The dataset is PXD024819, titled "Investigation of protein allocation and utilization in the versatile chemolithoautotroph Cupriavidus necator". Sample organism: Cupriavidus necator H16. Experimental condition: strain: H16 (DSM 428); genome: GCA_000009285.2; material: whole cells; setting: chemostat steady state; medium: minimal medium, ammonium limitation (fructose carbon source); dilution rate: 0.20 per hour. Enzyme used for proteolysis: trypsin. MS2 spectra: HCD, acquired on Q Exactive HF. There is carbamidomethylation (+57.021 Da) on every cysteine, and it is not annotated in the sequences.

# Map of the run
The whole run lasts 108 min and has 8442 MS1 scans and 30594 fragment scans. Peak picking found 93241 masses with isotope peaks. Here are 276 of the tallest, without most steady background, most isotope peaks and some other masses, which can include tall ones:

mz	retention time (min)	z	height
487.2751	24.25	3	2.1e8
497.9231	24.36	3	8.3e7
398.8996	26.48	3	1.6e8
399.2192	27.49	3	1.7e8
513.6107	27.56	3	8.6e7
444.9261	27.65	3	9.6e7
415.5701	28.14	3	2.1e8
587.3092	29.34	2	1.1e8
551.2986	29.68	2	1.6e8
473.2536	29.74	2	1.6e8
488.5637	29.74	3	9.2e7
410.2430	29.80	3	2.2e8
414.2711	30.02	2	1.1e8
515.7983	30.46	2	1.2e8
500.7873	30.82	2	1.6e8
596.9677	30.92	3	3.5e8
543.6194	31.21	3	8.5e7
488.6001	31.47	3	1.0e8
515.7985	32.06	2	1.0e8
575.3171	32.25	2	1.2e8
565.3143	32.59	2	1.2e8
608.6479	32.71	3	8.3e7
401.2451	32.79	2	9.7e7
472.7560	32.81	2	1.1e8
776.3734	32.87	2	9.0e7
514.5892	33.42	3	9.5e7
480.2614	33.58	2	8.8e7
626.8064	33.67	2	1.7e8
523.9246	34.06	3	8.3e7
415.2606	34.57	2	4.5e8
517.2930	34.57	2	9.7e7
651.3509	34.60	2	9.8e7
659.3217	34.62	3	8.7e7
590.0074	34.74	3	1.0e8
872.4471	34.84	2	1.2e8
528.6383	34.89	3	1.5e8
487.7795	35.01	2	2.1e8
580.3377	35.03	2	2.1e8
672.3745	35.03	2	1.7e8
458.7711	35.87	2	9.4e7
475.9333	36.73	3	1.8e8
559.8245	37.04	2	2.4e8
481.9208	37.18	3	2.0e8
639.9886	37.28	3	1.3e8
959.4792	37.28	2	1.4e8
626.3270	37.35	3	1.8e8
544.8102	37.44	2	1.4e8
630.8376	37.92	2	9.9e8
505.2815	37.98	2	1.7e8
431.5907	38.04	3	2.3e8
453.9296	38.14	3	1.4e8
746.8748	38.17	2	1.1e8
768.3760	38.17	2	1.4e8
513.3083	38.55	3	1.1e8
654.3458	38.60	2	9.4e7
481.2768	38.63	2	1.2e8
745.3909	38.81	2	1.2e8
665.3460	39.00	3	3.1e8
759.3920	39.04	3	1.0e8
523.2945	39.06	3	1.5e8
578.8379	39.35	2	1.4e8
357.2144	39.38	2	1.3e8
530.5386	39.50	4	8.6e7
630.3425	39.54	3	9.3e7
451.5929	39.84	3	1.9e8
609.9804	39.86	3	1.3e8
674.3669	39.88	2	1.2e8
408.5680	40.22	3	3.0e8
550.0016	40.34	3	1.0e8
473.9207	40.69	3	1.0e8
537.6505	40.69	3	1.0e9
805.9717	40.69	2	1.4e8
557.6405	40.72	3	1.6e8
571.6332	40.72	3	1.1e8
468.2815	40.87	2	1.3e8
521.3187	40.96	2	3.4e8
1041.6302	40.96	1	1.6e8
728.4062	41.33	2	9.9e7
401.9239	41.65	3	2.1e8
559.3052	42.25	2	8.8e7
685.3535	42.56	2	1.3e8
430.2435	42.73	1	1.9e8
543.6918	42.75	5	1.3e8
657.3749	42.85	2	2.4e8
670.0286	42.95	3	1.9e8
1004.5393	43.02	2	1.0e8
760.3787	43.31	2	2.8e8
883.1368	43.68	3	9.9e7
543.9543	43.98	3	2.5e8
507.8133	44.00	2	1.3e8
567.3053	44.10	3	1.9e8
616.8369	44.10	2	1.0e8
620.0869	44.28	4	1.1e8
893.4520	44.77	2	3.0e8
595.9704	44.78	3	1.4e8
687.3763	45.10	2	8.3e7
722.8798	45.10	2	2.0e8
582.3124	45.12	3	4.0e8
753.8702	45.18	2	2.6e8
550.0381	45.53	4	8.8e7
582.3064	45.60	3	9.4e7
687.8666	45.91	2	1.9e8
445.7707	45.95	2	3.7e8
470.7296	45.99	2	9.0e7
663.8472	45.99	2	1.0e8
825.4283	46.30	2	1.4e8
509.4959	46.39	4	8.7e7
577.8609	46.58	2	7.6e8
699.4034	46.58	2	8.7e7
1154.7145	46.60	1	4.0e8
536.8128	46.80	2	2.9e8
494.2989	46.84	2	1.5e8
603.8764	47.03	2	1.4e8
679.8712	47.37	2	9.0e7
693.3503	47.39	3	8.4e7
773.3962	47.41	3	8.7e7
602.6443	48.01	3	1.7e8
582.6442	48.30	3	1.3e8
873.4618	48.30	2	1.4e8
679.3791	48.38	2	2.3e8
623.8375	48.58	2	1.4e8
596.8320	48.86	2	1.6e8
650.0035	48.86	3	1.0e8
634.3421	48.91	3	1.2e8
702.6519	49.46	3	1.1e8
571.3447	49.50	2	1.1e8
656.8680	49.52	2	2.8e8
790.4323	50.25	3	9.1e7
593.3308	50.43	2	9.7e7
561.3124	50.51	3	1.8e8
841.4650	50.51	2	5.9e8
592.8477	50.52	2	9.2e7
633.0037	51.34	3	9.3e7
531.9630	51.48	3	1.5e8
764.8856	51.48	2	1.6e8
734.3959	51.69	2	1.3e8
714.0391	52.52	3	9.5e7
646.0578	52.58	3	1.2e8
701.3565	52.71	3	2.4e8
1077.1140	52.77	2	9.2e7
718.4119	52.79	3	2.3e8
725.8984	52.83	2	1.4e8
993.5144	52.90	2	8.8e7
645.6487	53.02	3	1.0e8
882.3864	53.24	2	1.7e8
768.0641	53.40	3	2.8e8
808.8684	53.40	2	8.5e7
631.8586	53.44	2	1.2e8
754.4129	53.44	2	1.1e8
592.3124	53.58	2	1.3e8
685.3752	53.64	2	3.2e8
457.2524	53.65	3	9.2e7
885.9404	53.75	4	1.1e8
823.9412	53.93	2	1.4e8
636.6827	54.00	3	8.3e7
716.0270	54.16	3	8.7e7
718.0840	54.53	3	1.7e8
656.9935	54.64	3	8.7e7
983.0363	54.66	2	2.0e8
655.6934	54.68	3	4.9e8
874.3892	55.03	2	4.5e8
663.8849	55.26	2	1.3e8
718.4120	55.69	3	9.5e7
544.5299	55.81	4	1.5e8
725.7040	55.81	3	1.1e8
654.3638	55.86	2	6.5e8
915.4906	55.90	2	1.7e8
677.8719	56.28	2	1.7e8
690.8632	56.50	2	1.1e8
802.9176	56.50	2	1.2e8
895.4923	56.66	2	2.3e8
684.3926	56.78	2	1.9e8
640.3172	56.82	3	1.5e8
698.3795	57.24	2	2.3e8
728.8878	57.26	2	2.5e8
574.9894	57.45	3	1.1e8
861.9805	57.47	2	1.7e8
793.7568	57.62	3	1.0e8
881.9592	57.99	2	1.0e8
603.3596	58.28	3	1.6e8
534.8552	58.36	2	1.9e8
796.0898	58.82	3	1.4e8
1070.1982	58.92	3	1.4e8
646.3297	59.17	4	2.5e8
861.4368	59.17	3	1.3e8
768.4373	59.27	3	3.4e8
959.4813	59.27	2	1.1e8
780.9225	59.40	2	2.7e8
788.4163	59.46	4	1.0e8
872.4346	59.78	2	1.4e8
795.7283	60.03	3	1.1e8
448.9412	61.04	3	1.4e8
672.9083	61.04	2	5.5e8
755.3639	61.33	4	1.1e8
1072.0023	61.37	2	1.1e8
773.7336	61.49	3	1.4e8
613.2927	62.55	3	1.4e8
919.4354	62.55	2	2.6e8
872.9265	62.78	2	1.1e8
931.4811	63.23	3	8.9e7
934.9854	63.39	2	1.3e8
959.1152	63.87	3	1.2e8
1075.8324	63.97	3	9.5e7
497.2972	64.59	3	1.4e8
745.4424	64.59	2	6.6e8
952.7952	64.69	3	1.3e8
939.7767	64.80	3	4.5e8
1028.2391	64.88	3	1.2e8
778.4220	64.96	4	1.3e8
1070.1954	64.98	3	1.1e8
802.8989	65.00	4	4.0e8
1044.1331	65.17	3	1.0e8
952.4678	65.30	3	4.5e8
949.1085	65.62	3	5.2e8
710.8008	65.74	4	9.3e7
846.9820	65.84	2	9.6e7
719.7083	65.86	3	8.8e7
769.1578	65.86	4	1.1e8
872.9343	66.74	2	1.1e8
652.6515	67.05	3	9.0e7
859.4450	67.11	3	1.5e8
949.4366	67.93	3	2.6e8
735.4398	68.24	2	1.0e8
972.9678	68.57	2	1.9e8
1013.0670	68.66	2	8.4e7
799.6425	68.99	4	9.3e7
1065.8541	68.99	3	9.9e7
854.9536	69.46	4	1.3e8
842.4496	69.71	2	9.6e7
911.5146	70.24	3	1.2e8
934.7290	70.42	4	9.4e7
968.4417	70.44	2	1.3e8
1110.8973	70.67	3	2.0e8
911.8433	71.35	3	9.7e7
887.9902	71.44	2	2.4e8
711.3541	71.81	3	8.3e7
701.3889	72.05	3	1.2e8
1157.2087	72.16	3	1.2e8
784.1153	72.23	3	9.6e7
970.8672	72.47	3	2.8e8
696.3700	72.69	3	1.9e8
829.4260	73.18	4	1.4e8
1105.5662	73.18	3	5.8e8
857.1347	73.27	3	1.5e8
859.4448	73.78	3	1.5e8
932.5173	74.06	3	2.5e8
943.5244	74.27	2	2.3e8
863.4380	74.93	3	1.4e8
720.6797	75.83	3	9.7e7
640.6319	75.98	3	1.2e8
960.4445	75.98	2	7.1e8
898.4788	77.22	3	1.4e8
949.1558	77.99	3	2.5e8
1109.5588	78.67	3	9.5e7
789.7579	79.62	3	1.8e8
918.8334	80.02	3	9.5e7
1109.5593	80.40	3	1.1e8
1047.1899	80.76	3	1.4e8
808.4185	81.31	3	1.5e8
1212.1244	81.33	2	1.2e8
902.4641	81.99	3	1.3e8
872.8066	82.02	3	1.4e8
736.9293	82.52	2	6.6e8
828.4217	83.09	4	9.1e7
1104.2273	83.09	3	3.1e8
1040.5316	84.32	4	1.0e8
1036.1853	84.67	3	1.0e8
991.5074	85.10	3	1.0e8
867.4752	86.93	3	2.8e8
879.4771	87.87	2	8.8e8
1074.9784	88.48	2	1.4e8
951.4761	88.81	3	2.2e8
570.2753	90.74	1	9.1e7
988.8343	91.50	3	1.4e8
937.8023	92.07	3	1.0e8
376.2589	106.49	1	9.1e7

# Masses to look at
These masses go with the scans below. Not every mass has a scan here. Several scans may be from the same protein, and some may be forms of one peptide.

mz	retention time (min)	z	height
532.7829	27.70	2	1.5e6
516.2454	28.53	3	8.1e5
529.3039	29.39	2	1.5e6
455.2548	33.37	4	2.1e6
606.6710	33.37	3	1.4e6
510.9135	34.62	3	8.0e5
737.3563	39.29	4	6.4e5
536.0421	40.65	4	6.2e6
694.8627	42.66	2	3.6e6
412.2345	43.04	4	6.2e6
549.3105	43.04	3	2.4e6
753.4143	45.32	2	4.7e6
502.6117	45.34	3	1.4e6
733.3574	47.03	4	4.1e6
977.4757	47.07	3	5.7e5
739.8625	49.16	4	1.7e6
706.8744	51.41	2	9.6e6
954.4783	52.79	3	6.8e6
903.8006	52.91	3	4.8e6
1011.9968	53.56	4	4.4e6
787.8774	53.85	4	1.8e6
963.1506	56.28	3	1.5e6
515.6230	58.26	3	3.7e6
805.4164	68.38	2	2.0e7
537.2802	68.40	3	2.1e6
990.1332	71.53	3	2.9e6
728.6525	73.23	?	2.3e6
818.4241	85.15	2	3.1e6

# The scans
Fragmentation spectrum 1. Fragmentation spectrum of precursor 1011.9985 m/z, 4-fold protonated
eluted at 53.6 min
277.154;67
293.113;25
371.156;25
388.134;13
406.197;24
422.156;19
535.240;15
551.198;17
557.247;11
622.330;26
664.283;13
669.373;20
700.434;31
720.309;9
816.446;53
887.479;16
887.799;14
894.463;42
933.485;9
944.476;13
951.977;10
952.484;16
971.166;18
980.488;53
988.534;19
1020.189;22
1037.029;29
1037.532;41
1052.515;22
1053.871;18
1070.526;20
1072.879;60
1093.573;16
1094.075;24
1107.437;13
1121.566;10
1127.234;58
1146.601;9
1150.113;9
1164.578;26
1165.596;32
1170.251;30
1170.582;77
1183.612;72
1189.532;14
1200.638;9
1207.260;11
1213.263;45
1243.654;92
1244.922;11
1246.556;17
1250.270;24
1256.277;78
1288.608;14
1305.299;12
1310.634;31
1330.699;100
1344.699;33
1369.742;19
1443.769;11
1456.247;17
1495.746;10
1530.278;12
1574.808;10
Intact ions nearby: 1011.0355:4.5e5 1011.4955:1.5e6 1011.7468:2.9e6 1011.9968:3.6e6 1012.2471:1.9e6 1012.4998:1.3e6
Best candidate: unassigned

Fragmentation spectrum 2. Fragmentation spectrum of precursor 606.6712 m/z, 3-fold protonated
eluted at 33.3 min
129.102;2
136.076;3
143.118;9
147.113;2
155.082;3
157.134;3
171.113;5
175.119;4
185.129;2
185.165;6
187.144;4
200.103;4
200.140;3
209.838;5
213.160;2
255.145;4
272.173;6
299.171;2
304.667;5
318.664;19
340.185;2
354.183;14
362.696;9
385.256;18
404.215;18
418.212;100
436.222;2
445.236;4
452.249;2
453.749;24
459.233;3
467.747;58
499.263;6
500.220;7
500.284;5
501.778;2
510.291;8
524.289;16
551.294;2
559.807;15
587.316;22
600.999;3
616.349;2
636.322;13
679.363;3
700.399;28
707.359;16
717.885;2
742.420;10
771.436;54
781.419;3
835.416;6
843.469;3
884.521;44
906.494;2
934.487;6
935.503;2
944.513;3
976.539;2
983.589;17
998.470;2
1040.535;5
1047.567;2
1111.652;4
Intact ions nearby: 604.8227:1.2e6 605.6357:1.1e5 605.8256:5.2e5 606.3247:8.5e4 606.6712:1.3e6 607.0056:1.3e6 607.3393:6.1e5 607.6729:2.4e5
Best candidate: NRVEHAQVIALSDIPR - very strong, 99%
Protein: Amidohydrolase (E6A55_31655, A0AAF1D4P8)
Assigned peaks:
157.134,IA-CO internal
175.119,y1
185.129,IA internal
185.165,VI-CO internal
200.103,AQ internal
213.160,VI internal
255.145,y2-NH3
272.173,y2
299.171,AQV internal
318.664,b5²⁺
354.183,b6²⁺
385.256,y3
418.212,b7²⁺
459.233,b8-NH3²⁺
467.747,b8²⁺
499.263,b4
500.284,y4
524.289,b9²⁺
551.294,b10-NH3²⁺
559.807,b10²⁺
587.316,y5
600.999,precursor-NH3³⁺
616.349,b11²⁺
636.322,b5
679.363,a6
700.399,y6
707.359,b6
771.436,y7
835.416,b7
843.469,y15-H2O²⁺
884.521,y8
906.494,a8
934.487,b8
983.589,y9
1047.567,b9
1111.652,y10

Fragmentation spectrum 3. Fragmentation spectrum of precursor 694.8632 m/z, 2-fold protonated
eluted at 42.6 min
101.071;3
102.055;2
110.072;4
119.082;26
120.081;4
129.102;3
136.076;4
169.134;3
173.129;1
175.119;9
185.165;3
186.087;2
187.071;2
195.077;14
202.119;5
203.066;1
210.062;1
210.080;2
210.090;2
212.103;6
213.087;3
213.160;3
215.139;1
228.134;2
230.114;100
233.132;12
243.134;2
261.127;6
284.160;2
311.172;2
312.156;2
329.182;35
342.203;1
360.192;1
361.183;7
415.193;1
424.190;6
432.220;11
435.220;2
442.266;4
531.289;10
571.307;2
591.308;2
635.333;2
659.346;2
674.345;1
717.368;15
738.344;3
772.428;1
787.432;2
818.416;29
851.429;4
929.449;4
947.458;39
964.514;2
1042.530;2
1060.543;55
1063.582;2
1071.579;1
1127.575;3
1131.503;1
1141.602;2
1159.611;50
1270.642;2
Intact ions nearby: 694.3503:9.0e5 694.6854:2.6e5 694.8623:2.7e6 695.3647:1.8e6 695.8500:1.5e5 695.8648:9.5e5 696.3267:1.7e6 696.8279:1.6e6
Best candidate: TQVLETWVAGER - very strong, 99%
Protein: Amidohydrolase (E6A55_31655, A0AAF1D4P8)
Assigned peaks:
101.071,Q immonium
102.055,E immonium
175.119,y1
185.165,VL-CO internal
187.071,GE internal
202.119,a2
212.103,b2-H2O
213.087,b2-NH3
213.160,VL internal
215.139,LE-CO internal
228.134,QV internal
230.114,b2
243.134,LE internal
311.172,b3-H2O
312.156,b3-NH3
329.182,b3
342.203,VLE internal
361.183,y3
415.193,y4-NH3
432.220,y4
442.266,b4
531.289,y5
571.307,b5
635.333,y11-H2O²⁺
717.368,y6
818.416,y7
929.449,y8-H2O
947.458,y8
1042.530,y9-H2O
1060.543,y9
1141.602,y10-H2O
1159.611,y10
1270.642,y11-NH3

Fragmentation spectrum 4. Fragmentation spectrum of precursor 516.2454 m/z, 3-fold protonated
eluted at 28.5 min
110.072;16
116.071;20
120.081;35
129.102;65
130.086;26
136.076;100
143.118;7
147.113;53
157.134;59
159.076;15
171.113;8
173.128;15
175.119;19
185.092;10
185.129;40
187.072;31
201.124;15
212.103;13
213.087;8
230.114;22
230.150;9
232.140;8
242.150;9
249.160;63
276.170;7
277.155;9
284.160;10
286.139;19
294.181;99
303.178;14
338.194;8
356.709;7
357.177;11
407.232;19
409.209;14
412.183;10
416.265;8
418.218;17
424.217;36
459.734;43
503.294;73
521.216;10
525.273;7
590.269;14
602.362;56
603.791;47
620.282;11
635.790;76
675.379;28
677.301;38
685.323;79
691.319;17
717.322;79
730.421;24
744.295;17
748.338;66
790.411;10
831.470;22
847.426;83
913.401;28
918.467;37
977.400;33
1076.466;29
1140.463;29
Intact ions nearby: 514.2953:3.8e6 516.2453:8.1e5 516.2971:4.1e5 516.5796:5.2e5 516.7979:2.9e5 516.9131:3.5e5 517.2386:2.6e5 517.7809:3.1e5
Best candidate: IYGM[+15.9949]IRDTGDDFK - strong, 90%
Protein: Amidohydrolase (E6A55_31655, A0AAF1D4P8)
Assigned peaks:
120.081,F immonium
129.102,y1-H2O
130.086,y1-NH3
136.076,Y immonium
147.113,y1
249.160,a2
276.170,y2-H2O
277.155,b2
294.181,y2
409.209,y3
603.791,y11-CH4SO²⁺
635.790,y11²⁺
685.323,y12-CH4SO²⁺
717.322,y12²⁺
Probable co-eluting peptide: LSTQVSIAGR/2 at m/z 516.30, with y1 175.119, b2 201.124, y2 232.140, y3 303.178, y4 416.265, y5 503.294, y6 602.362, y7 730.421, y8 831.470

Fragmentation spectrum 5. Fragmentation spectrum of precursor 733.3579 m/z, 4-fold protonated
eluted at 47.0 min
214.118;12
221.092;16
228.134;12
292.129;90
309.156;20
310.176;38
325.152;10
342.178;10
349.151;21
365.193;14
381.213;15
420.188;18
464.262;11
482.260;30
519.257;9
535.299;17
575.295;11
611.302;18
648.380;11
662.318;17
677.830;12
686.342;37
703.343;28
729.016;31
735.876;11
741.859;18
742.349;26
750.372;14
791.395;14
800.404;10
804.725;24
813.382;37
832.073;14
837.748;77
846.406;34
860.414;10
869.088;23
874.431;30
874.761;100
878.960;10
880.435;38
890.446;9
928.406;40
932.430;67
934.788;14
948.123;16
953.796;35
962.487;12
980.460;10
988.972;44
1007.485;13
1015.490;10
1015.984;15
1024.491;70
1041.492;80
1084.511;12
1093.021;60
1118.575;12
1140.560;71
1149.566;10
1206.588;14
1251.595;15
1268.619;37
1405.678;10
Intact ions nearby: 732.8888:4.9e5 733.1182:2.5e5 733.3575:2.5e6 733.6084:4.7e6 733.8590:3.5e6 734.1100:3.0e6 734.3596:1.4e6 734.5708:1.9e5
Best candidate: AGYQVNIHAIGDATNHQVLDAMETAYK - very strong, 99%
Protein: Amidohydrolase (E6A55_31655, A0AAF1D4P8)
Assigned peaks:
214.118,VN internal
221.092,GY internal
228.134,QV internal
292.129,b3
310.176,y2
342.178,QVN internal
349.151,GYQ internal
365.193,NIH internal
381.213,y3
420.188,b4
464.262,VNIH internal
482.260,y4
519.257,b5
611.302,y5
703.343,y12²⁺
729.016,y20³⁺
742.349,y6
804.725,y22³⁺
813.382,y7
837.748,y23³⁺
846.406,y15²⁺
880.435,y24³⁺
928.406,y8
932.430,y17²⁺
934.788,y25³⁺
953.796,y26³⁺
980.460,y18-NH3²⁺
988.972,y18²⁺
1015.490,y19-H2O²⁺
1015.984,y19-NH3²⁺
1024.491,y19²⁺
1041.492,y9
1084.511,y20-NH3²⁺
1093.021,y20²⁺
1140.560,y10
1149.566,y21²⁺
1206.588,y22²⁺
1251.595,y11-NH3
1268.619,y11
1405.678,y12

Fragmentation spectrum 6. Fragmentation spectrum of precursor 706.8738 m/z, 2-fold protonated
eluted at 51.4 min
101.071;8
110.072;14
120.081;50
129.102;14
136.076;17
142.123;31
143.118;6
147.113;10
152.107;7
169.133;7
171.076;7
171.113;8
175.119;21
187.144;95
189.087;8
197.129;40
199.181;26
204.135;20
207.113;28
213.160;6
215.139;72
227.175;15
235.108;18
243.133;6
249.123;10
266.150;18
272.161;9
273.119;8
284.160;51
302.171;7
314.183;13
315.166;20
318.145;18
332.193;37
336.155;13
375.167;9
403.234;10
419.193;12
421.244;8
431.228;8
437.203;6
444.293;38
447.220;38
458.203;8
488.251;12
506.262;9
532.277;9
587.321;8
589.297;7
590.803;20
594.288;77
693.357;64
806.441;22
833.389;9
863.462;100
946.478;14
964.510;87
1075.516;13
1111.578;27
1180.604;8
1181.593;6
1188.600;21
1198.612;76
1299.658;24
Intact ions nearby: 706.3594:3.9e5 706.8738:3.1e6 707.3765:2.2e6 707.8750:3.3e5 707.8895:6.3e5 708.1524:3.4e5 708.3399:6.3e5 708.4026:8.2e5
Best candidate: ITSFTGLVFDQGK - very strong, 99%
Protein: Amidohydrolase (E6A55_31655, A0AAF1D4P8)
Assigned peaks:
101.071,Q immonium
120.081,F immonium
129.102,y1-H2O
143.118,GL-CO internal
147.113,y1
171.076,TS-H2O internal
171.113,GL internal
187.144,a2
189.087,TS internal
197.129,b2-H2O
204.135,y2
207.113,SF-CO internal
213.160,LV internal
215.139,b2
235.108,SF internal
249.123,FT internal
272.161,TGL internal
284.160,b3-H2O
302.171,b3
314.183,y3-H2O
315.166,y3-NH3
318.145,TSF-H2O internal
332.193,y3
336.155,TSF internal
431.228,b4-H2O
437.203,TSFT internal
447.220,y4
532.277,b5-H2O
589.297,b6-H2O
590.803,y11-H2O²⁺
594.288,y5
693.357,y6
806.441,y7
863.462,y8
964.510,y9
1111.578,y10
1180.604,y11-H2O
1181.593,y11-NH3
1198.612,y11
1299.658,y12

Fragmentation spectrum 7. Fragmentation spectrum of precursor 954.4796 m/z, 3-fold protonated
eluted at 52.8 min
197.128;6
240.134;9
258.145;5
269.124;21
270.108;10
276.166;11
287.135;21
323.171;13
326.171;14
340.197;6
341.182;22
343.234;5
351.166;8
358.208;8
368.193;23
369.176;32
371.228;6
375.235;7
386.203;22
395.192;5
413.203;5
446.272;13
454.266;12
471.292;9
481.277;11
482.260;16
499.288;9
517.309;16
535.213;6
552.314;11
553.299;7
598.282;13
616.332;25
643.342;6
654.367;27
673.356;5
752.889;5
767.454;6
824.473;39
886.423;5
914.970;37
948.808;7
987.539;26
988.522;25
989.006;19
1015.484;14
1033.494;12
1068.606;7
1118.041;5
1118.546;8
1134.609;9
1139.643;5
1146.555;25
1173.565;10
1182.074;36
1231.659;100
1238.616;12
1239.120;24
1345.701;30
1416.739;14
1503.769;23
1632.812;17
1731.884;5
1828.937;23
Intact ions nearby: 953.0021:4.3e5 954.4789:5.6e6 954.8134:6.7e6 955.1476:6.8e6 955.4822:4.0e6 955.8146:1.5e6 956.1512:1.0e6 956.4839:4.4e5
Best candidate: QGTVIAGGSDFPVESANPFYGLHAAVTR - very strong, 99%
Protein: Amidohydrolase (E6A55_31655, A0AAF1D4P8)
Assigned peaks:
197.128,PV internal
240.134,GTV-H2O internal
258.145,GTV internal
269.124,b3-H2O
270.108,b3-NH3
276.166,y2
287.135,b3
326.171,PVE internal
358.208,y3-NH3
368.193,b4-H2O
369.176,b4-NH3
371.228,GTVI internal
375.235,y3
386.203,b4
413.203,PVES internal
446.272,y4
471.292,a5
481.277,b5-H2O
482.260,b5-NH3
499.288,b5
517.309,y5
552.314,b6-H2O
553.299,b6-NH3
598.282,PVESAN internal
616.332,y11²⁺
654.367,y6
673.356,y12²⁺
767.454,y7
824.473,y8
886.423,b10
914.970,y17²⁺
948.808,precursor-NH3³⁺
987.539,y9
1015.484,b11-H2O
1033.494,b11
1118.041,y21²⁺
1118.546,y21²⁺ 13C
1134.609,y10
1146.555,y22²⁺
1173.565,y23-NH3²⁺
1182.074,y23²⁺
1231.659,y11
1238.616,y24²⁺
1239.120,y24²⁺ 13C
1345.701,y12
1416.739,y13
1503.769,y14
1632.812,y15
1731.884,y16
1828.937,y17

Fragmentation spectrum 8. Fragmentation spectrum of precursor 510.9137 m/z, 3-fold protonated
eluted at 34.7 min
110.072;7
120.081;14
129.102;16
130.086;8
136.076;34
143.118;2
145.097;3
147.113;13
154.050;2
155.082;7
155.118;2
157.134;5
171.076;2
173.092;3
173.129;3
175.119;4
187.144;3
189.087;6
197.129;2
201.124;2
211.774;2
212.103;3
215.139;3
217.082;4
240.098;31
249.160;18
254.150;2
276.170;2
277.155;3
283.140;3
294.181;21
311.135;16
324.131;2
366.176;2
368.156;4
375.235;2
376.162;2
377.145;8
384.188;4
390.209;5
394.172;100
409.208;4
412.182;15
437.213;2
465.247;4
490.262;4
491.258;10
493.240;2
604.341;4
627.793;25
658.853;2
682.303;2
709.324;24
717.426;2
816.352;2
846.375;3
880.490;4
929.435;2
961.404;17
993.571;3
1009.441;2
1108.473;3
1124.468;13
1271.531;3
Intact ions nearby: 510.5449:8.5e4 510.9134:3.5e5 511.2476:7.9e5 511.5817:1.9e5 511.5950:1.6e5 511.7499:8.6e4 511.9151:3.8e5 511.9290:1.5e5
Relative to scan 4, this peptide measures about 16.00 Da lighter. Shared peaks include scan 4's b2, y1, y2 and y3. Moved by the same mass, divided by the ion's charge: that scan's y11²⁺ to 627.793, y12²⁺ to 709.324.
Best candidate: IYGMIRDTGDDFK - very strong, 99%
Protein: Amidohydrolase (E6A55_31655, A0AAF1D4P8)
Assigned peaks:
120.081,F immonium
129.102,y1-H2O
130.086,y1-NH3
136.076,Y immonium
147.113,y1
249.160,a2
276.170,y2-H2O
277.155,b2
294.181,y2
409.208,y3
627.793,y11²⁺
682.303,y6
709.324,y12²⁺

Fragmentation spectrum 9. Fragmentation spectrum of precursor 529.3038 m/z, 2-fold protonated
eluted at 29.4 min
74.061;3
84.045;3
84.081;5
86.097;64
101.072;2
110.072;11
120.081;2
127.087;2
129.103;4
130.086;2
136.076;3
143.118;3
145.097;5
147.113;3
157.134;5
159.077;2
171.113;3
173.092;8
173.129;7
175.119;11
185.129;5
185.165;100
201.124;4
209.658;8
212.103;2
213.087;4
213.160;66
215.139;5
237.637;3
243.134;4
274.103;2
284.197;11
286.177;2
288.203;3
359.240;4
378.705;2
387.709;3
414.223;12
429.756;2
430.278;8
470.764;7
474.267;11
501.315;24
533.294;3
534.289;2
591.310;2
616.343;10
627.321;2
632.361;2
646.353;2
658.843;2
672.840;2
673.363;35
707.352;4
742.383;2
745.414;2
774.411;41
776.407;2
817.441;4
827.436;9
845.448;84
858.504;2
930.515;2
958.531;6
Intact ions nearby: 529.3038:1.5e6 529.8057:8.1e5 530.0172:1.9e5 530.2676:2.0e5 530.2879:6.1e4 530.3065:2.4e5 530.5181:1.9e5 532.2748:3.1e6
Best candidate: VLATGDAAALR - very strong, 99%
Protein: Amidohydrolase (E6A55_31655, A0AAF1D4P8)
Assigned peaks:
74.061,T immonium
86.097,L/I immonium
145.097,AT-CO internal
157.134,LA-CO internal
159.077,TG internal
173.092,AT internal
175.119,y1
185.129,LA internal
185.165,a2
213.160,b2
274.103,TGD internal
284.197,b3
286.177,LAT internal
288.203,y2
359.240,y3
378.705,y8-H2O²⁺
387.709,y8²⁺
414.223,y9-H2O²⁺
430.278,y4
470.764,y10-H2O²⁺
501.315,y5
616.343,y6
673.363,y7
774.411,y8
827.436,y9-H2O
845.448,y9
958.531,y10

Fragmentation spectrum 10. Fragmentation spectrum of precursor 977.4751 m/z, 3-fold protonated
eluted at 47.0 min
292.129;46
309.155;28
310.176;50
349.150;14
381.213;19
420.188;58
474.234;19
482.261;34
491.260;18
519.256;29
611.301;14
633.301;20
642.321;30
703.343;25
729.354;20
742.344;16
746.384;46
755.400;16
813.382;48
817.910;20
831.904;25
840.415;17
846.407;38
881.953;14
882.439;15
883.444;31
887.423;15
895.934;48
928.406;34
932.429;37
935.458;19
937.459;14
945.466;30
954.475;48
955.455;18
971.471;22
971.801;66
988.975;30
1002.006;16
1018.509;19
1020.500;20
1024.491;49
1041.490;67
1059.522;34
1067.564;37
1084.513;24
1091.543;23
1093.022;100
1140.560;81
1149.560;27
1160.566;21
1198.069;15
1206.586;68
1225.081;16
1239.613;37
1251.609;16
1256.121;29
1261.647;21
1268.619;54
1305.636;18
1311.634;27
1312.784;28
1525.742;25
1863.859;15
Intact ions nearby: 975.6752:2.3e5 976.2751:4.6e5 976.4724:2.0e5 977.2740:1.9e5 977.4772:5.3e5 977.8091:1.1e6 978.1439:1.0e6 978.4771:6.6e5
Same neutral mass as scan 5, in a different charge state and at about the same time. Recurring here: that scan's y12²⁺, y15²⁺, y17²⁺, y18²⁺, y19²⁺, y20²⁺, y21²⁺ and y22²⁺.
Best candidate: AGYQVNIHAIGDATNHQVLDAMETAYK - very strong, 99%
Protein: Amidohydrolase (E6A55_31655, A0AAF1D4P8)
Assigned peaks:
292.129,b3
310.176,y2
349.150,GYQ internal
381.213,y3
420.188,b4
482.261,y4
491.260,a5
519.256,b5
611.301,y5
633.301,b6
703.343,y12²⁺
729.354,b7-NH3
742.344,y6
746.384,b7
813.382,y7
831.904,b16²⁺
846.407,y15²⁺
883.444,b8
887.423,b17-NH3²⁺
895.934,b17²⁺
928.406,y8
932.429,y17²⁺
937.459,b9-NH3
945.466,b18²⁺
954.475,b9
971.471,precursor-H2O³⁺
971.801,precursor-NH3³⁺
988.975,y18²⁺
1002.006,b19²⁺
1024.491,y19²⁺
1041.490,y9
1059.522,b20²⁺
1067.564,b10
1084.513,y20-NH3²⁺
1093.022,y20²⁺
1140.560,y10
1149.560,y21²⁺
1160.566,b22²⁺
1198.069,y22-NH3²⁺
1206.586,y22²⁺
1225.081,b23²⁺
1239.613,b12
1256.121,y23²⁺
1268.619,y11
1311.634,y24-NH3²⁺
1525.742,b15
1863.859,y17

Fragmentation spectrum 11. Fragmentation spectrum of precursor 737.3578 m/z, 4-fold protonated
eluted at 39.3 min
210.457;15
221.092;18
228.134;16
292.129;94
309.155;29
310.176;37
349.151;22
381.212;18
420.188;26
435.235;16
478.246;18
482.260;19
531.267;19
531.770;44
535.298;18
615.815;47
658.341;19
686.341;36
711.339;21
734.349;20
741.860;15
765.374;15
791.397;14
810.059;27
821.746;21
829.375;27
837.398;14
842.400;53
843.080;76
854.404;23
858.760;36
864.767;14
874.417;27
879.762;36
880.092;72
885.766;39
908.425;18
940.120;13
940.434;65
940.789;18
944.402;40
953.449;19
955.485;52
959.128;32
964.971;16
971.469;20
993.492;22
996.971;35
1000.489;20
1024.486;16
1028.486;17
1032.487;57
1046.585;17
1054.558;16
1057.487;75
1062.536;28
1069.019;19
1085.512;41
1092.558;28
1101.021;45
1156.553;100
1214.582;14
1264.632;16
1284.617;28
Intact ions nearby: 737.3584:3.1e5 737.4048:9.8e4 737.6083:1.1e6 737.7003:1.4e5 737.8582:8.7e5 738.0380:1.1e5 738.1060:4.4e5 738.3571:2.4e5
Against scan 10, the neutral mass is about 16.00 Da heavier. Shared peaks include scan 10's b3, b4, y2, y3 and y4. Moved by the same mass: that scan's y7 to 829.375, y8 to 944.402, y9 to 1057.487, y10 to 1156.553, y11 to 1284.617.
Best candidate: AGYQVNIHAIGDATNHQVLDAM[+15.9949]ETAYK - very strong, 99%
Protein: Amidohydrolase (E6A55_31655, A0AAF1D4P8)
Assigned peaks:
221.092,GY internal
228.134,QV internal
292.129,b3
310.176,y2
349.151,GYQ internal
381.212,y3
420.188,b4
482.260,y4
711.339,y12²⁺
734.349,y20³⁺
765.374,y7-CH4SO
810.059,y22³⁺
829.375,y7
843.080,y23³⁺
854.404,y15²⁺
885.766,y24³⁺
908.425,y17-CH4SO²⁺
940.120,y25³⁺
940.434,y17²⁺
944.402,y8
959.128,y26³⁺
964.971,y18-CH4SO²⁺
993.492,b19-NH3²⁺
996.971,y18²⁺
1000.489,y19-CH4SO²⁺
1032.487,y19²⁺
1057.487,y9
1069.019,y20-CH4SO²⁺
1092.558,y10-CH4SO
1101.021,y20²⁺
1156.553,y10
1214.582,y22²⁺
1284.617,y11

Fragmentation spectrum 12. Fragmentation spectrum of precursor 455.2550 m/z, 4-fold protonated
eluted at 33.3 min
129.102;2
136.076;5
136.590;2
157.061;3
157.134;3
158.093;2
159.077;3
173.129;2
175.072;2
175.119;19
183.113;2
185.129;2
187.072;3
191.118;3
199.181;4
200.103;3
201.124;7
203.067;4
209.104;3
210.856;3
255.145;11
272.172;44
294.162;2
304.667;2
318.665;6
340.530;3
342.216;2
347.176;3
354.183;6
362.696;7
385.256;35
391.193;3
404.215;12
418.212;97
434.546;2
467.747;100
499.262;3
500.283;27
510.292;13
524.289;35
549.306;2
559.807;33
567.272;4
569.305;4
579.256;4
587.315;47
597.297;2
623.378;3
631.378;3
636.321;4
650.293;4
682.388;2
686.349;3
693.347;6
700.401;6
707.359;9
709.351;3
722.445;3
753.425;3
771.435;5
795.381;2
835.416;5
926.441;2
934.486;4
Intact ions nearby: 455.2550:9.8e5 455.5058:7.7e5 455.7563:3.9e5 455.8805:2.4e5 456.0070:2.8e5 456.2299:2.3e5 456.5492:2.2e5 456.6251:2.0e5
Same neutral mass as scan 2, in a different charge state and at about the same time. Recurring here: that scan's b10²⁺, y1, y2, y3, y4, y5, y6 and y7.
Best candidate: NRVEHAQVIALSDIPR - very strong, 99%
Protein: Amidohydrolase (E6A55_31655, A0AAF1D4P8)
Assigned peaks:
136.590,y2²⁺
157.134,IA-CO internal
158.093,y1-NH3
173.129,LS-CO internal
175.072,SD-CO internal
175.119,y1
183.113,LS-H2O internal
185.129,IA internal
200.103,AQ internal
201.124,LS internal
203.067,SD internal
209.104,HA internal
255.145,y2-NH3
272.172,y2
294.162,y5²⁺
318.665,b5²⁺
354.183,b6²⁺
385.256,y3
418.212,b7²⁺
467.747,b8²⁺
499.262,b4
500.283,y4
524.289,b9²⁺
559.807,b10²⁺
569.305,y5-H2O
587.315,y5
636.321,b5
682.388,y6-H2O
700.401,y6
707.359,b6
753.425,y7-H2O
771.435,y7
835.416,b7
934.486,b8

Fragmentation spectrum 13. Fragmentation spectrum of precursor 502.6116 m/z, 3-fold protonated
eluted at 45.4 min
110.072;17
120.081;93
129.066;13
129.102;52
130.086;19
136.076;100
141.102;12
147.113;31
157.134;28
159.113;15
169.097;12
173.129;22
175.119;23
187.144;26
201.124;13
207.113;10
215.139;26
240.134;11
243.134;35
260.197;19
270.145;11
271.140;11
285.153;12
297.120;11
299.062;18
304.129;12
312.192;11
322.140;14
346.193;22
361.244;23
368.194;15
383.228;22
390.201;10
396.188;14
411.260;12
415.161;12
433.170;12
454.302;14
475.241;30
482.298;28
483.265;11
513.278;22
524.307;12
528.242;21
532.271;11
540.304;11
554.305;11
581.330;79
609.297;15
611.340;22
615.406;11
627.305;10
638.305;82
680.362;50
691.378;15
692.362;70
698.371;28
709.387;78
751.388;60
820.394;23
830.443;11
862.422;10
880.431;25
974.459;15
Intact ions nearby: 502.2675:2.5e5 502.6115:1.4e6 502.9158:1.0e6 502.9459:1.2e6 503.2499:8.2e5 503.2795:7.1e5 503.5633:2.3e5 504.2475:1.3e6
Best candidate: APTLVESVQGYTLK - very strong, 99%
Protein: Amidohydrolase (E6A55_31655, A0AAF1D4P8)
Assigned peaks:
129.102,y1-H2O
130.086,y1-NH3
136.076,Y immonium
141.102,a2
147.113,y1
169.097,b2
187.144,TL-CO internal
215.139,TL internal
260.197,y2
270.145,b3
285.153,VQG internal
304.129,GYT-H2O internal
312.192,PTL internal
322.140,GYT internal
346.193,y6-H2O²⁺
361.244,y3
383.228,b4
411.260,PTLV internal
454.302,a5
482.298,b5
524.307,y4
540.304,PTLVE internal
581.330,y5
611.340,b6
680.362,b7-H2O
691.378,y6-H2O
692.362,y6-NH3
698.371,b7
709.387,y6

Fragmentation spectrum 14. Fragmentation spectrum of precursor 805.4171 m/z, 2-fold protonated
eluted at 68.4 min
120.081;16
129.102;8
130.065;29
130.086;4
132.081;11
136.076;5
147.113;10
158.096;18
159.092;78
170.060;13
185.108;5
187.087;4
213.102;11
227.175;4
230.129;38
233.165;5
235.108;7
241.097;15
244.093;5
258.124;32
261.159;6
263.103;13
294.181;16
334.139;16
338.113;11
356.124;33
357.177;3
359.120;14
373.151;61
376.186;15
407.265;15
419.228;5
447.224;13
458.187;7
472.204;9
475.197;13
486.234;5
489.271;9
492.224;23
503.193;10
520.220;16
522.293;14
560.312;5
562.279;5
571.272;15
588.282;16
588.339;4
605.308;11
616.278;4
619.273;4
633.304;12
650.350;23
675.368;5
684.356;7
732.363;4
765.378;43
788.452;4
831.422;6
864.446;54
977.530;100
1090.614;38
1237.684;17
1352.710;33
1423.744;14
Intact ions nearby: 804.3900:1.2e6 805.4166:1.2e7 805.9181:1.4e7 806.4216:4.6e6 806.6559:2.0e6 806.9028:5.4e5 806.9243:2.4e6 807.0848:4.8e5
Best candidate: WADFILVDQDLFK - very strong, 99%
Protein: Amidohydrolase (E6A55_31655, A0AAF1D4P8)
Assigned peaks:
120.081,F immonium
129.102,y1-H2O
130.086,y1-NH3
147.113,y1
159.092,W immonium
227.175,IL internal
230.129,a2
233.165,FI-CO internal
235.108,DF-CO internal
244.093,DQ internal
258.124,b2
261.159,FI internal
263.103,DF internal
294.181,y2
334.139,ADF internal
357.177,QDL internal
359.120,DQD internal
373.151,b3
376.186,DFI internal
407.265,y3
447.224,ADFI internal
458.187,VDQD internal
472.204,DQDL internal
489.271,y8²⁺
492.224,a4
520.220,b4
522.293,y4
605.308,a5
633.304,b5
650.350,y5
765.378,y6
864.446,y7
977.530,y8
1090.614,y9
1237.684,y10
1352.710,y11
1423.744,y12

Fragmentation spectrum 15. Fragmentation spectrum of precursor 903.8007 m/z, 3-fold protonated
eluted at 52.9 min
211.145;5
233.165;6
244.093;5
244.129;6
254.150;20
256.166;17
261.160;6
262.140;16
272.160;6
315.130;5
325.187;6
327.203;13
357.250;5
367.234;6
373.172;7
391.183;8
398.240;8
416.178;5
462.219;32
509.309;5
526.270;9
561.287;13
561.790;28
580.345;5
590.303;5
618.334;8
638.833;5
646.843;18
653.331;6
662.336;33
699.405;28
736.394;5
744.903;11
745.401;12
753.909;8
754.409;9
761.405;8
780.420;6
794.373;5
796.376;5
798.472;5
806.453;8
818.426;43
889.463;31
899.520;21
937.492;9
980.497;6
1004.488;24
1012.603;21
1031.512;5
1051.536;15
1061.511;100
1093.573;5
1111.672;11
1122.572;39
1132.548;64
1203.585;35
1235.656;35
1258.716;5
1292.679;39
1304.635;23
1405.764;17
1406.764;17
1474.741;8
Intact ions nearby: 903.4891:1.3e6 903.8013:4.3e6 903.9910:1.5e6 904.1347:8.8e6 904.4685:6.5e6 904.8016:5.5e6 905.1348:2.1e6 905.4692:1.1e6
Best candidate: AALAASLAHMNALGLTAAGDAGVTVAEDK - very strong, 99%
Protein: Amidohydrolase (E6A55_31655, A0AAF1D4P8)
Assigned peaks:
244.093,AGD internal
244.129,y2-H2O
254.150,ASL-H2O internal
256.166,b3
262.140,y2
272.160,ASL internal
315.130,AAGD internal
327.203,b4
373.172,y3-H2O
391.183,y3
398.240,b5
462.219,y4
526.270,b11²⁺
561.287,y5
561.790,b12²⁺
580.345,b7-H2O
618.334,b13²⁺
646.843,b14²⁺
662.336,y6
744.903,b16-H2O²⁺
745.401,b16-NH3²⁺
753.909,b16²⁺
754.409,b16²⁺ 13C
761.405,y7
780.420,b17-H2O²⁺
806.453,b9
818.426,y8
889.463,y9
937.492,b10
1004.488,y10
1051.536,b11
1061.511,y11
1122.572,b12
1132.548,y12
1203.585,y13
1235.656,b13
1292.679,b14
1304.635,y14
1405.764,b15
1406.764,b15 13C
1474.741,y16
Probable co-eluting peptide: LFADTM[+15.9949]VITVPASSPIK/2 at m/z 903.49, with b2 261.160, y3 357.250, y7 699.405, b7 794.373, y8 798.472, y9 899.520, y10 1012.603, y11 1111.672, y12 1258.716

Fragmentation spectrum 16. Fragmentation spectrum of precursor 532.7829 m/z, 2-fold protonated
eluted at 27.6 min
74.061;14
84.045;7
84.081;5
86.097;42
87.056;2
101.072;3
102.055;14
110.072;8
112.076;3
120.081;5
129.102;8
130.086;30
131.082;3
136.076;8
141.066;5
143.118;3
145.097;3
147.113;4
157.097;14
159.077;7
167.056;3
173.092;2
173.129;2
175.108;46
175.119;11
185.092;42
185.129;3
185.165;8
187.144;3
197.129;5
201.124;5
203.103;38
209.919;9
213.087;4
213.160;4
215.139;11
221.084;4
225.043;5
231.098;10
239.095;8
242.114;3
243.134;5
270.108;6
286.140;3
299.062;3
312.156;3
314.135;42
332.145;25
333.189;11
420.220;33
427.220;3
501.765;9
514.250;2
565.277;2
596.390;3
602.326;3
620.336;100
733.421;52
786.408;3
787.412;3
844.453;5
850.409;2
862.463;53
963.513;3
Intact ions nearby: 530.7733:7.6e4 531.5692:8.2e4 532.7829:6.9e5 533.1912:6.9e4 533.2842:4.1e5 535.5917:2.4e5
Best candidate: TTEISLSGTR - very strong, 99%
Protein: Amidohydrolase (E6A55_31655, A0AAF1D4P8)
Assigned peaks:
74.061,a1
84.045,E-H2O immonium
86.097,L/I immonium
102.055,E immonium
131.082,GT-CO internal
141.066,GT-H2O internal
159.077,GT internal
173.129,IS-CO internal
175.108,a2
175.119,y1
185.092,b2-H2O
201.124,IS internal
203.103,b2
213.087,TE-H2O internal
215.139,EI-CO internal
231.098,TE internal
243.134,EI internal
314.135,b3-H2O
332.145,b3
333.189,y3
420.220,y4
427.220,b4-H2O
514.250,b5-H2O
602.326,y6-H2O
620.336,y6
733.421,y7
844.453,y8-H2O
862.463,y8
963.513,y9

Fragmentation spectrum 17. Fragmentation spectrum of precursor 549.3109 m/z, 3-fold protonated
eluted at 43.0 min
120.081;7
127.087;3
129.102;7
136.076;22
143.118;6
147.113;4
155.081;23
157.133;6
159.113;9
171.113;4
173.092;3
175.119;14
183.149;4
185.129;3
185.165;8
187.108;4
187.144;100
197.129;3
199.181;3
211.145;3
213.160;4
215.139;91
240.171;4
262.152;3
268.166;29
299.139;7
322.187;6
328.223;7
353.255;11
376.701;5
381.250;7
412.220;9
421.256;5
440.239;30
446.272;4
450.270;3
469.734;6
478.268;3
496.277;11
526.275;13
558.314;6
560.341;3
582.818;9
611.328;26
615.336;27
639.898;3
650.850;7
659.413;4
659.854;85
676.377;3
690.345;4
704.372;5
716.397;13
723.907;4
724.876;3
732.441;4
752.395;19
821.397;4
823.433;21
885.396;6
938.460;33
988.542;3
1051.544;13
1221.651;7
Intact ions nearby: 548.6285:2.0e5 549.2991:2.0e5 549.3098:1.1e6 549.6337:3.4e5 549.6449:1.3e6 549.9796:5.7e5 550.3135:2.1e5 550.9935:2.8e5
Best candidate: TLLPGLIDAHGHVFR - very strong, 99%
Protein: Amidohydrolase (E6A55_31655, A0AAF1D4P8)
Assigned peaks:
120.081,F immonium
127.087,PG-CO internal
143.118,GL-CO internal
155.081,PG internal
171.113,GL internal
175.119,y1
183.149,LP-CO internal
187.144,a2
197.129,b2-H2O
211.145,LP internal
215.139,b2
268.166,LPG internal
322.187,y2
328.223,b3
376.701,y6²⁺
381.250,LLPG internal
412.220,y7²⁺
421.256,y3
440.239,y12³⁺
469.734,y8²⁺
496.277,PGLID internal
526.275,y9²⁺
558.314,y4
582.818,y10²⁺
611.328,y11²⁺
615.336,y5
650.850,y12-H2O²⁺
659.854,y12²⁺
716.397,y13²⁺
752.395,y6
823.433,y7
938.460,y8
1051.544,y9
1221.651,y11

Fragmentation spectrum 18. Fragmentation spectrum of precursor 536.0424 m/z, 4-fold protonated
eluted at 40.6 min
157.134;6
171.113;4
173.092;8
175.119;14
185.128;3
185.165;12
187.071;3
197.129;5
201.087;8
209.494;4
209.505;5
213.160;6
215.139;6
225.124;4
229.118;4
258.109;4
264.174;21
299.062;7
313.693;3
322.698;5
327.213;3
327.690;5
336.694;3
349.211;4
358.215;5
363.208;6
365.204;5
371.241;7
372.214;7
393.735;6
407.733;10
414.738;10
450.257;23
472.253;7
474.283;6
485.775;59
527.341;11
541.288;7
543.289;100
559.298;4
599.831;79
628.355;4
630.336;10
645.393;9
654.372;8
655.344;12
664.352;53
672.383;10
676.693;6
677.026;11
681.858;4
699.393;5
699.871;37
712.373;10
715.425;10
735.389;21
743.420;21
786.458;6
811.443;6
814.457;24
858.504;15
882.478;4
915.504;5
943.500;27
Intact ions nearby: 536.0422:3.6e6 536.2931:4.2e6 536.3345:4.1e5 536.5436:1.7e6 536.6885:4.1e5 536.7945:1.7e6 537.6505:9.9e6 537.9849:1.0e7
Best candidate: LGRFPTAAELDAAVSDRPVR - very strong, 99%
Protein: Amidohydrolase (E6A55_31655, A0AAF1D4P8)
Assigned peaks:
171.113,b2
173.092,TA internal
175.119,y1
187.071,DA internal
197.129,PV internal
201.087,AE internal
229.118,LD internal
258.109,DAA internal
264.174,y4²⁺
327.213,b3
327.690,b6-H2O²⁺
336.694,b6²⁺
363.208,b7-H2O²⁺
365.204,y6²⁺
371.241,y3
372.214,b7²⁺
407.733,b8²⁺
414.738,y7²⁺
450.257,y8²⁺
472.253,b9²⁺
474.283,b4
485.775,y9²⁺
527.341,y4
543.289,y10²⁺
599.831,y11²⁺
654.372,b6-H2O
664.352,y12²⁺
672.383,b6
676.693,y19³⁺
677.026,y19³⁺ 13C
699.871,y13²⁺
712.373,y6-NH3
715.425,a7
735.389,y14²⁺
743.420,b7
786.458,a8
811.443,y7-NH3
814.457,b8
882.478,y8-NH3
915.504,a9
943.500,b9

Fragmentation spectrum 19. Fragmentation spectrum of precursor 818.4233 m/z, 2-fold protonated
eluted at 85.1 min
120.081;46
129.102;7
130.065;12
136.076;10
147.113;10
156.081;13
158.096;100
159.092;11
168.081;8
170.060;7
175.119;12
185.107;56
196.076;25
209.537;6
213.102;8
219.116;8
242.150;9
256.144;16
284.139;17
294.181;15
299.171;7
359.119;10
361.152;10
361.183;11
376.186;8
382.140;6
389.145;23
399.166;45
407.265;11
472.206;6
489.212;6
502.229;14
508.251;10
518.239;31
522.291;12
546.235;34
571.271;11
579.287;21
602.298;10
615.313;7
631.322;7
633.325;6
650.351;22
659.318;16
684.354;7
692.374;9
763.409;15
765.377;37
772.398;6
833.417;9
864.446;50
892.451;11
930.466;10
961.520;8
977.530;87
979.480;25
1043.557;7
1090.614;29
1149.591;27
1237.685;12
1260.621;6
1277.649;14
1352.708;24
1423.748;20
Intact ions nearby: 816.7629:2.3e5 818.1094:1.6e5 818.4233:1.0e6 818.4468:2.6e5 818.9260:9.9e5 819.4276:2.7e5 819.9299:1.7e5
Compared with scan 14, this peptide measures about 26.01 Da heavier. The peaks in common include that scan's y5, y6, y7, y8, y9, y10, y11 and y12. Moved by the same mass: that scan's b2 to 284.139, b3 to 399.166, b4 to 546.235, b5 to 659.318.
Best candidate: [+26.0157]-WADFILVDQDLFK - strong, 85%
Protein: Amidohydrolase (E6A55_31655, A0AAF1D4P8)
Assigned peaks:
120.081,F immonium
129.102,y1-H2O
147.113,y1
159.092,W immonium
185.107,a1
213.102,b1
256.144,a2
284.139,b2
294.181,y2
359.119,DQD internal
376.186,DFI internal
399.166,b3
407.265,y3
472.206,DQDL internal
518.239,a4
522.291,y4
546.235,b4
631.322,a5
633.325,y5-NH3
650.351,y5
659.318,b5
765.377,y6
772.398,b6
864.446,y7
977.530,y8
1090.614,y9
1237.685,y10
1352.708,y11
1423.748,y12

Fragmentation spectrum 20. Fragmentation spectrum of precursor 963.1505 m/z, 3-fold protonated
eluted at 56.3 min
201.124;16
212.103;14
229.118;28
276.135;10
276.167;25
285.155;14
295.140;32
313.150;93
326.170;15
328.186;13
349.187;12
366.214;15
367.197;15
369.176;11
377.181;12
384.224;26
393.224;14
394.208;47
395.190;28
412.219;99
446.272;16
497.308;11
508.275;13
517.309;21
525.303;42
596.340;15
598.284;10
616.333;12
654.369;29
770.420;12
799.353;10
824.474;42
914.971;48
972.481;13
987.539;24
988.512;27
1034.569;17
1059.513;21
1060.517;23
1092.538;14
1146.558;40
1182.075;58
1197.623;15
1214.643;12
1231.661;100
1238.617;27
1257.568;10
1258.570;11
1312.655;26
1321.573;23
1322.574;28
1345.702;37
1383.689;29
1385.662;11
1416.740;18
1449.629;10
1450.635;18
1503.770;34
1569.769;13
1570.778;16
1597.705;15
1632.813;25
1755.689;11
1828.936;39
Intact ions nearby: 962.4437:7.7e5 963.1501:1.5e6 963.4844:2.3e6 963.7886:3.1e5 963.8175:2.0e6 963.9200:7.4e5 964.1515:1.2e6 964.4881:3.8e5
Compared with scan 7, the neutral mass is about 26.01 Da heavier. Shared peaks include scan 7's y13, y14, y15, y17, y17²⁺, y22²⁺, y23²⁺ and y24²⁺. Shifted by that mass: that scan's b3 to 313.150, b4 to 412.219, b5 to 525.303, b11 to 1059.513.
Best candidate: [+26.0157]-QGTVIAGGSDFPVESANPFYGLHAAVTR - strong, 90%
Protein: Amidohydrolase (E6A55_31655, A0AAF1D4P8)
Assigned peaks:
201.124,TV internal
212.103,b2
229.118,VE internal
276.167,y2
285.155,a3
295.140,b3-H2O
313.150,b3
326.170,PVE internal
384.224,a4
393.224,LHAA internal
394.208,b4-H2O
395.190,b4-NH3
412.219,b4
446.272,y4
497.308,a5
508.275,b5-NH3
517.309,y5
525.303,b5
596.340,b6
598.284,PVESAN internal
616.333,y11²⁺
654.369,y6
824.474,y8
914.971,y17²⁺
987.539,y9
988.512,y18²⁺
1059.513,b11
1060.517,b11 13C
1146.558,y22²⁺
1182.075,y23²⁺
1214.643,y11-NH3
1231.661,y11
1238.617,y24²⁺
1345.702,y12
1416.740,y13
1503.770,y14
1632.813,y15
1828.936,y17

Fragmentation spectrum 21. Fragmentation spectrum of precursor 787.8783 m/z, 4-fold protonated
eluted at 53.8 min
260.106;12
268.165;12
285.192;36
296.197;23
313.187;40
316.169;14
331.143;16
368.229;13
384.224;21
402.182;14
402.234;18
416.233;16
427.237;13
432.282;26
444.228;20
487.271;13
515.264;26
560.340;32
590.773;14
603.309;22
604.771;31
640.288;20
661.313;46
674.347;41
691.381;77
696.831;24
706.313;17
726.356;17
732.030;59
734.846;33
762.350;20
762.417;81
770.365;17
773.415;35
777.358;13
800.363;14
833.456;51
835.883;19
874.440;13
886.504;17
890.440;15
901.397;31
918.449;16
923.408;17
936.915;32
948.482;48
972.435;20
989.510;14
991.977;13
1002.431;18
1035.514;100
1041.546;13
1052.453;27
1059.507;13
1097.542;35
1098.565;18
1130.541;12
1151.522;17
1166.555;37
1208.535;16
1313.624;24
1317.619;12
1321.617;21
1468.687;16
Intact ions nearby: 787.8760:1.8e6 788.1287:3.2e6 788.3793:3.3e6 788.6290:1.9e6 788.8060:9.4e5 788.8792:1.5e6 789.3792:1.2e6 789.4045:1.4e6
Best candidate: GAALMAPYSDDHVHSGLLFMSDAAMQTAIK - strong, 90%
Protein: Amidohydrolase (E6A55_31655, A0AAF1D4P8)
Assigned peaks:
285.192,a4
313.187,b4
316.169,ALM internal
331.143,AMQ internal
402.182,AAMQ internal
416.233,a5
432.282,y4
444.228,b5
487.271,a6
515.264,b6
560.340,y5
691.381,y6
762.417,y7
833.456,y8
918.449,b18²⁺
948.482,y9
991.977,b19²⁺
1035.514,y10
1166.555,y11
1313.624,y12
1317.619,y24²⁺

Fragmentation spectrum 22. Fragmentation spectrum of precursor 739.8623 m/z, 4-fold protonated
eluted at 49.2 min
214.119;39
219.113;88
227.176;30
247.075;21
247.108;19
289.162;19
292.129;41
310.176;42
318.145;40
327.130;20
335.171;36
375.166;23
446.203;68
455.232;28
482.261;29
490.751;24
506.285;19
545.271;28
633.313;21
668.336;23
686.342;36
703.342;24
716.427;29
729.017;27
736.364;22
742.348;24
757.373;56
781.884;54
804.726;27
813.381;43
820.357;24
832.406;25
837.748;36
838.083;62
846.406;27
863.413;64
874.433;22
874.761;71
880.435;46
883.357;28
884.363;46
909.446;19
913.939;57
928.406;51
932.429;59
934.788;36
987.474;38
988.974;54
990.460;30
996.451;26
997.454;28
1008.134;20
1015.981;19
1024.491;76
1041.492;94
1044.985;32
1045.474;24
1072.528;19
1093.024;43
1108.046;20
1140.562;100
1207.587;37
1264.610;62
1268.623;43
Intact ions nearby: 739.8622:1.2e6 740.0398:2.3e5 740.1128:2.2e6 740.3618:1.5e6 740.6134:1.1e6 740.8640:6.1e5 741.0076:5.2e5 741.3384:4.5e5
Compared with scan 10, the neutral mass is about 26.02 Da heavier. Shared peaks include scan 10's y10, y11, y12²⁺, y15²⁺, y17²⁺, y18²⁺, y19²⁺ and y20²⁺. Shifted by that mass, divided by the ion's charge: scan 10's b3 to 318.145, b4 to 446.203, b5 to 545.271, b20²⁺ to 1072.528.
Best candidate: [+26.0157]-AGYQVNIHAIGDATNHQVLDAMETAYK - moderate, 65%
Protein: Amidohydrolase (E6A55_31655, A0AAF1D4P8), if the peptide is right
Assigned peaks:
214.119,VN internal
292.129,YQ internal
310.176,y2
318.145,b3
446.203,b4
455.232,b8²⁺
482.261,y4
490.751,b9²⁺
545.271,b5
633.313,b12²⁺
703.342,y12²⁺
729.017,y20³⁺
742.348,y6
804.726,y22³⁺
813.381,y7
837.748,y23³⁺
838.083,y23³⁺ 13C
846.406,y15²⁺
880.435,y24³⁺
928.406,y8
932.429,y17²⁺
934.788,y25³⁺
988.974,y18²⁺
1015.981,y19-NH3²⁺
1024.491,y19²⁺
1041.492,y9
1072.528,b20²⁺
1093.024,y20²⁺
1108.046,b21²⁺
1140.562,y10
1268.623,y11

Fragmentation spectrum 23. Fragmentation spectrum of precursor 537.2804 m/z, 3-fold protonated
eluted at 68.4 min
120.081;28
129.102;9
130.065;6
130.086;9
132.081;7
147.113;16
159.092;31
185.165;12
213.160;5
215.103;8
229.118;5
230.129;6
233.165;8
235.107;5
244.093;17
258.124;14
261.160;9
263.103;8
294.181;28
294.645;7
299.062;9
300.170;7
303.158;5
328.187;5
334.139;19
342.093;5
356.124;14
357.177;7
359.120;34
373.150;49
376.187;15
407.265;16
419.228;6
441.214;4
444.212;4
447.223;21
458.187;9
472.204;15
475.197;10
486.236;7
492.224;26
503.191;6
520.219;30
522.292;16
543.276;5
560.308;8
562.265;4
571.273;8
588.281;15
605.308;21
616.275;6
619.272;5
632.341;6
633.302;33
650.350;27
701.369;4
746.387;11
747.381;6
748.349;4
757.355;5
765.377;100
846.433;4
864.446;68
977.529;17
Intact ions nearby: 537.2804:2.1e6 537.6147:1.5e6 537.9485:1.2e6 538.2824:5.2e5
Same neutral mass as scan 14, in a different charge state and at about the same time. The peaks in common include scan 14's y1, y2, y3, y4, y5, y6, y7 and y8.
Best candidate: WADFILVDQDLFK - very strong, 99%
Protein: Amidohydrolase (E6A55_31655, A0AAF1D4P8)
Assigned peaks:
120.081,F immonium
129.102,y1-H2O
130.086,y1-NH3
147.113,y1
159.092,W immonium
185.165,LV-CO internal
213.160,LV internal
215.103,VD internal
229.118,DL internal
230.129,a2
233.165,FI-CO internal
235.107,DF-CO internal
244.093,DQ internal
258.124,b2
261.160,FI internal
263.103,DF internal
294.181,y2
328.187,LVD internal
334.139,ADF internal
357.177,QDL internal
359.120,DQD internal
373.150,b3
376.187,DFI internal
407.265,y3
447.223,ADFI internal
458.187,VDQD internal
472.204,DQDL internal
492.224,a4
520.219,b4
522.292,y4
605.308,a5
632.341,y5-H2O
633.302,b5
650.350,y5
746.387,b6
748.349,y6-NH3
765.377,y6
846.433,y7-H2O
864.446,y7
977.529,y8

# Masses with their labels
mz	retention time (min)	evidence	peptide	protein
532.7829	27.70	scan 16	TTEISLSGTR	Amidohydrolase (A0AAF1D4P8)
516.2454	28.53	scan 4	IYGM[+15.9949]IRDTGDDFK	Amidohydrolase (A0AAF1D4P8)
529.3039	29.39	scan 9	VLATGDAAALR	Amidohydrolase (A0AAF1D4P8)
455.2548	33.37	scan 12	NRVEHAQVIALSDIPR	Amidohydrolase (A0AAF1D4P8)
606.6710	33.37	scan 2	NRVEHAQVIALSDIPR	Amidohydrolase (A0AAF1D4P8)
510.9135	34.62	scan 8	IYGMIRDTGDDFK	Amidohydrolase (A0AAF1D4P8)
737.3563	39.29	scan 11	AGYQVNIHAIGDATNHQVLDAM[+15.9949]ETAYK	Amidohydrolase (A0AAF1D4P8)
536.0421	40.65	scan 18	LGRFPTAAELDAAVSDRPVR	Amidohydrolase (A0AAF1D4P8)
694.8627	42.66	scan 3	TQVLETWVAGER	Amidohydrolase (A0AAF1D4P8)
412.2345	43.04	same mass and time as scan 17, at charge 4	TLLPGLIDAHGHVFR	Amidohydrolase (A0AAF1D4P8)
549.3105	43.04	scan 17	TLLPGLIDAHGHVFR	Amidohydrolase (A0AAF1D4P8)
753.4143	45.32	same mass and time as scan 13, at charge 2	APTLVESVQGYTLK	Amidohydrolase (A0AAF1D4P8)
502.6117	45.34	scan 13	APTLVESVQGYTLK	Amidohydrolase (A0AAF1D4P8)
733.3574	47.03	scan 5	AGYQVNIHAIGDATNHQVLDAMETAYK	Amidohydrolase (A0AAF1D4P8)
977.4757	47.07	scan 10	AGYQVNIHAIGDATNHQVLDAMETAYK	Amidohydrolase (A0AAF1D4P8)
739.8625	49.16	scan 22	[+26.0157]-AGYQVNIHAIGDATNHQVLDAMETAYK (uncertain)	Amidohydrolase (A0AAF1D4P8), if the peptide is right
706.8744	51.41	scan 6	ITSFTGLVFDQGK	Amidohydrolase (A0AAF1D4P8)
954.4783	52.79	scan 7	QGTVIAGGSDFPVESANPFYGLHAAVTR	Amidohydrolase (A0AAF1D4P8)
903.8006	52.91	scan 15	AALAASLAHMNALGLTAAGDAGVTVAEDK	Amidohydrolase (A0AAF1D4P8)
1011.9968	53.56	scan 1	not assigned	-
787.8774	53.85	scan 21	GAALMAPYSDDHVHSGLLFMSDAAMQTAIK	Amidohydrolase (A0AAF1D4P8)
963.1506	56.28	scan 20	[+26.0157]-QGTVIAGGSDFPVESANPFYGLHAAVTR	Amidohydrolase (A0AAF1D4P8)
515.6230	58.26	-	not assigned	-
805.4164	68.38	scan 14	WADFILVDQDLFK	Amidohydrolase (A0AAF1D4P8)
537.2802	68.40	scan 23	WADFILVDQDLFK	Amidohydrolase (A0AAF1D4P8)
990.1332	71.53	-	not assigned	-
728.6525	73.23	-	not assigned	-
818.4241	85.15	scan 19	[+26.0157]-WADFILVDQDLFK	Amidohydrolase (A0AAF1D4P8)

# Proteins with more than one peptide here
- Scans 2, 3, 4, 5, 6, 7, 8, 9, 10, 11, 12, 13, 14, 15, 16, 17, 18, 19, 20, 21 and 23: 14 peptides of Amidohydrolase (E6A55_31655, A0AAF1D4P8). These scans cover residues 25-38, 42-65, 80-94, 99-108, 142-161, 228-256, 271-283, 316-345, 350-376, 385-400, 443-470, 518-530 and 539-550 of its 558 residues. Scan 22 may belong here too.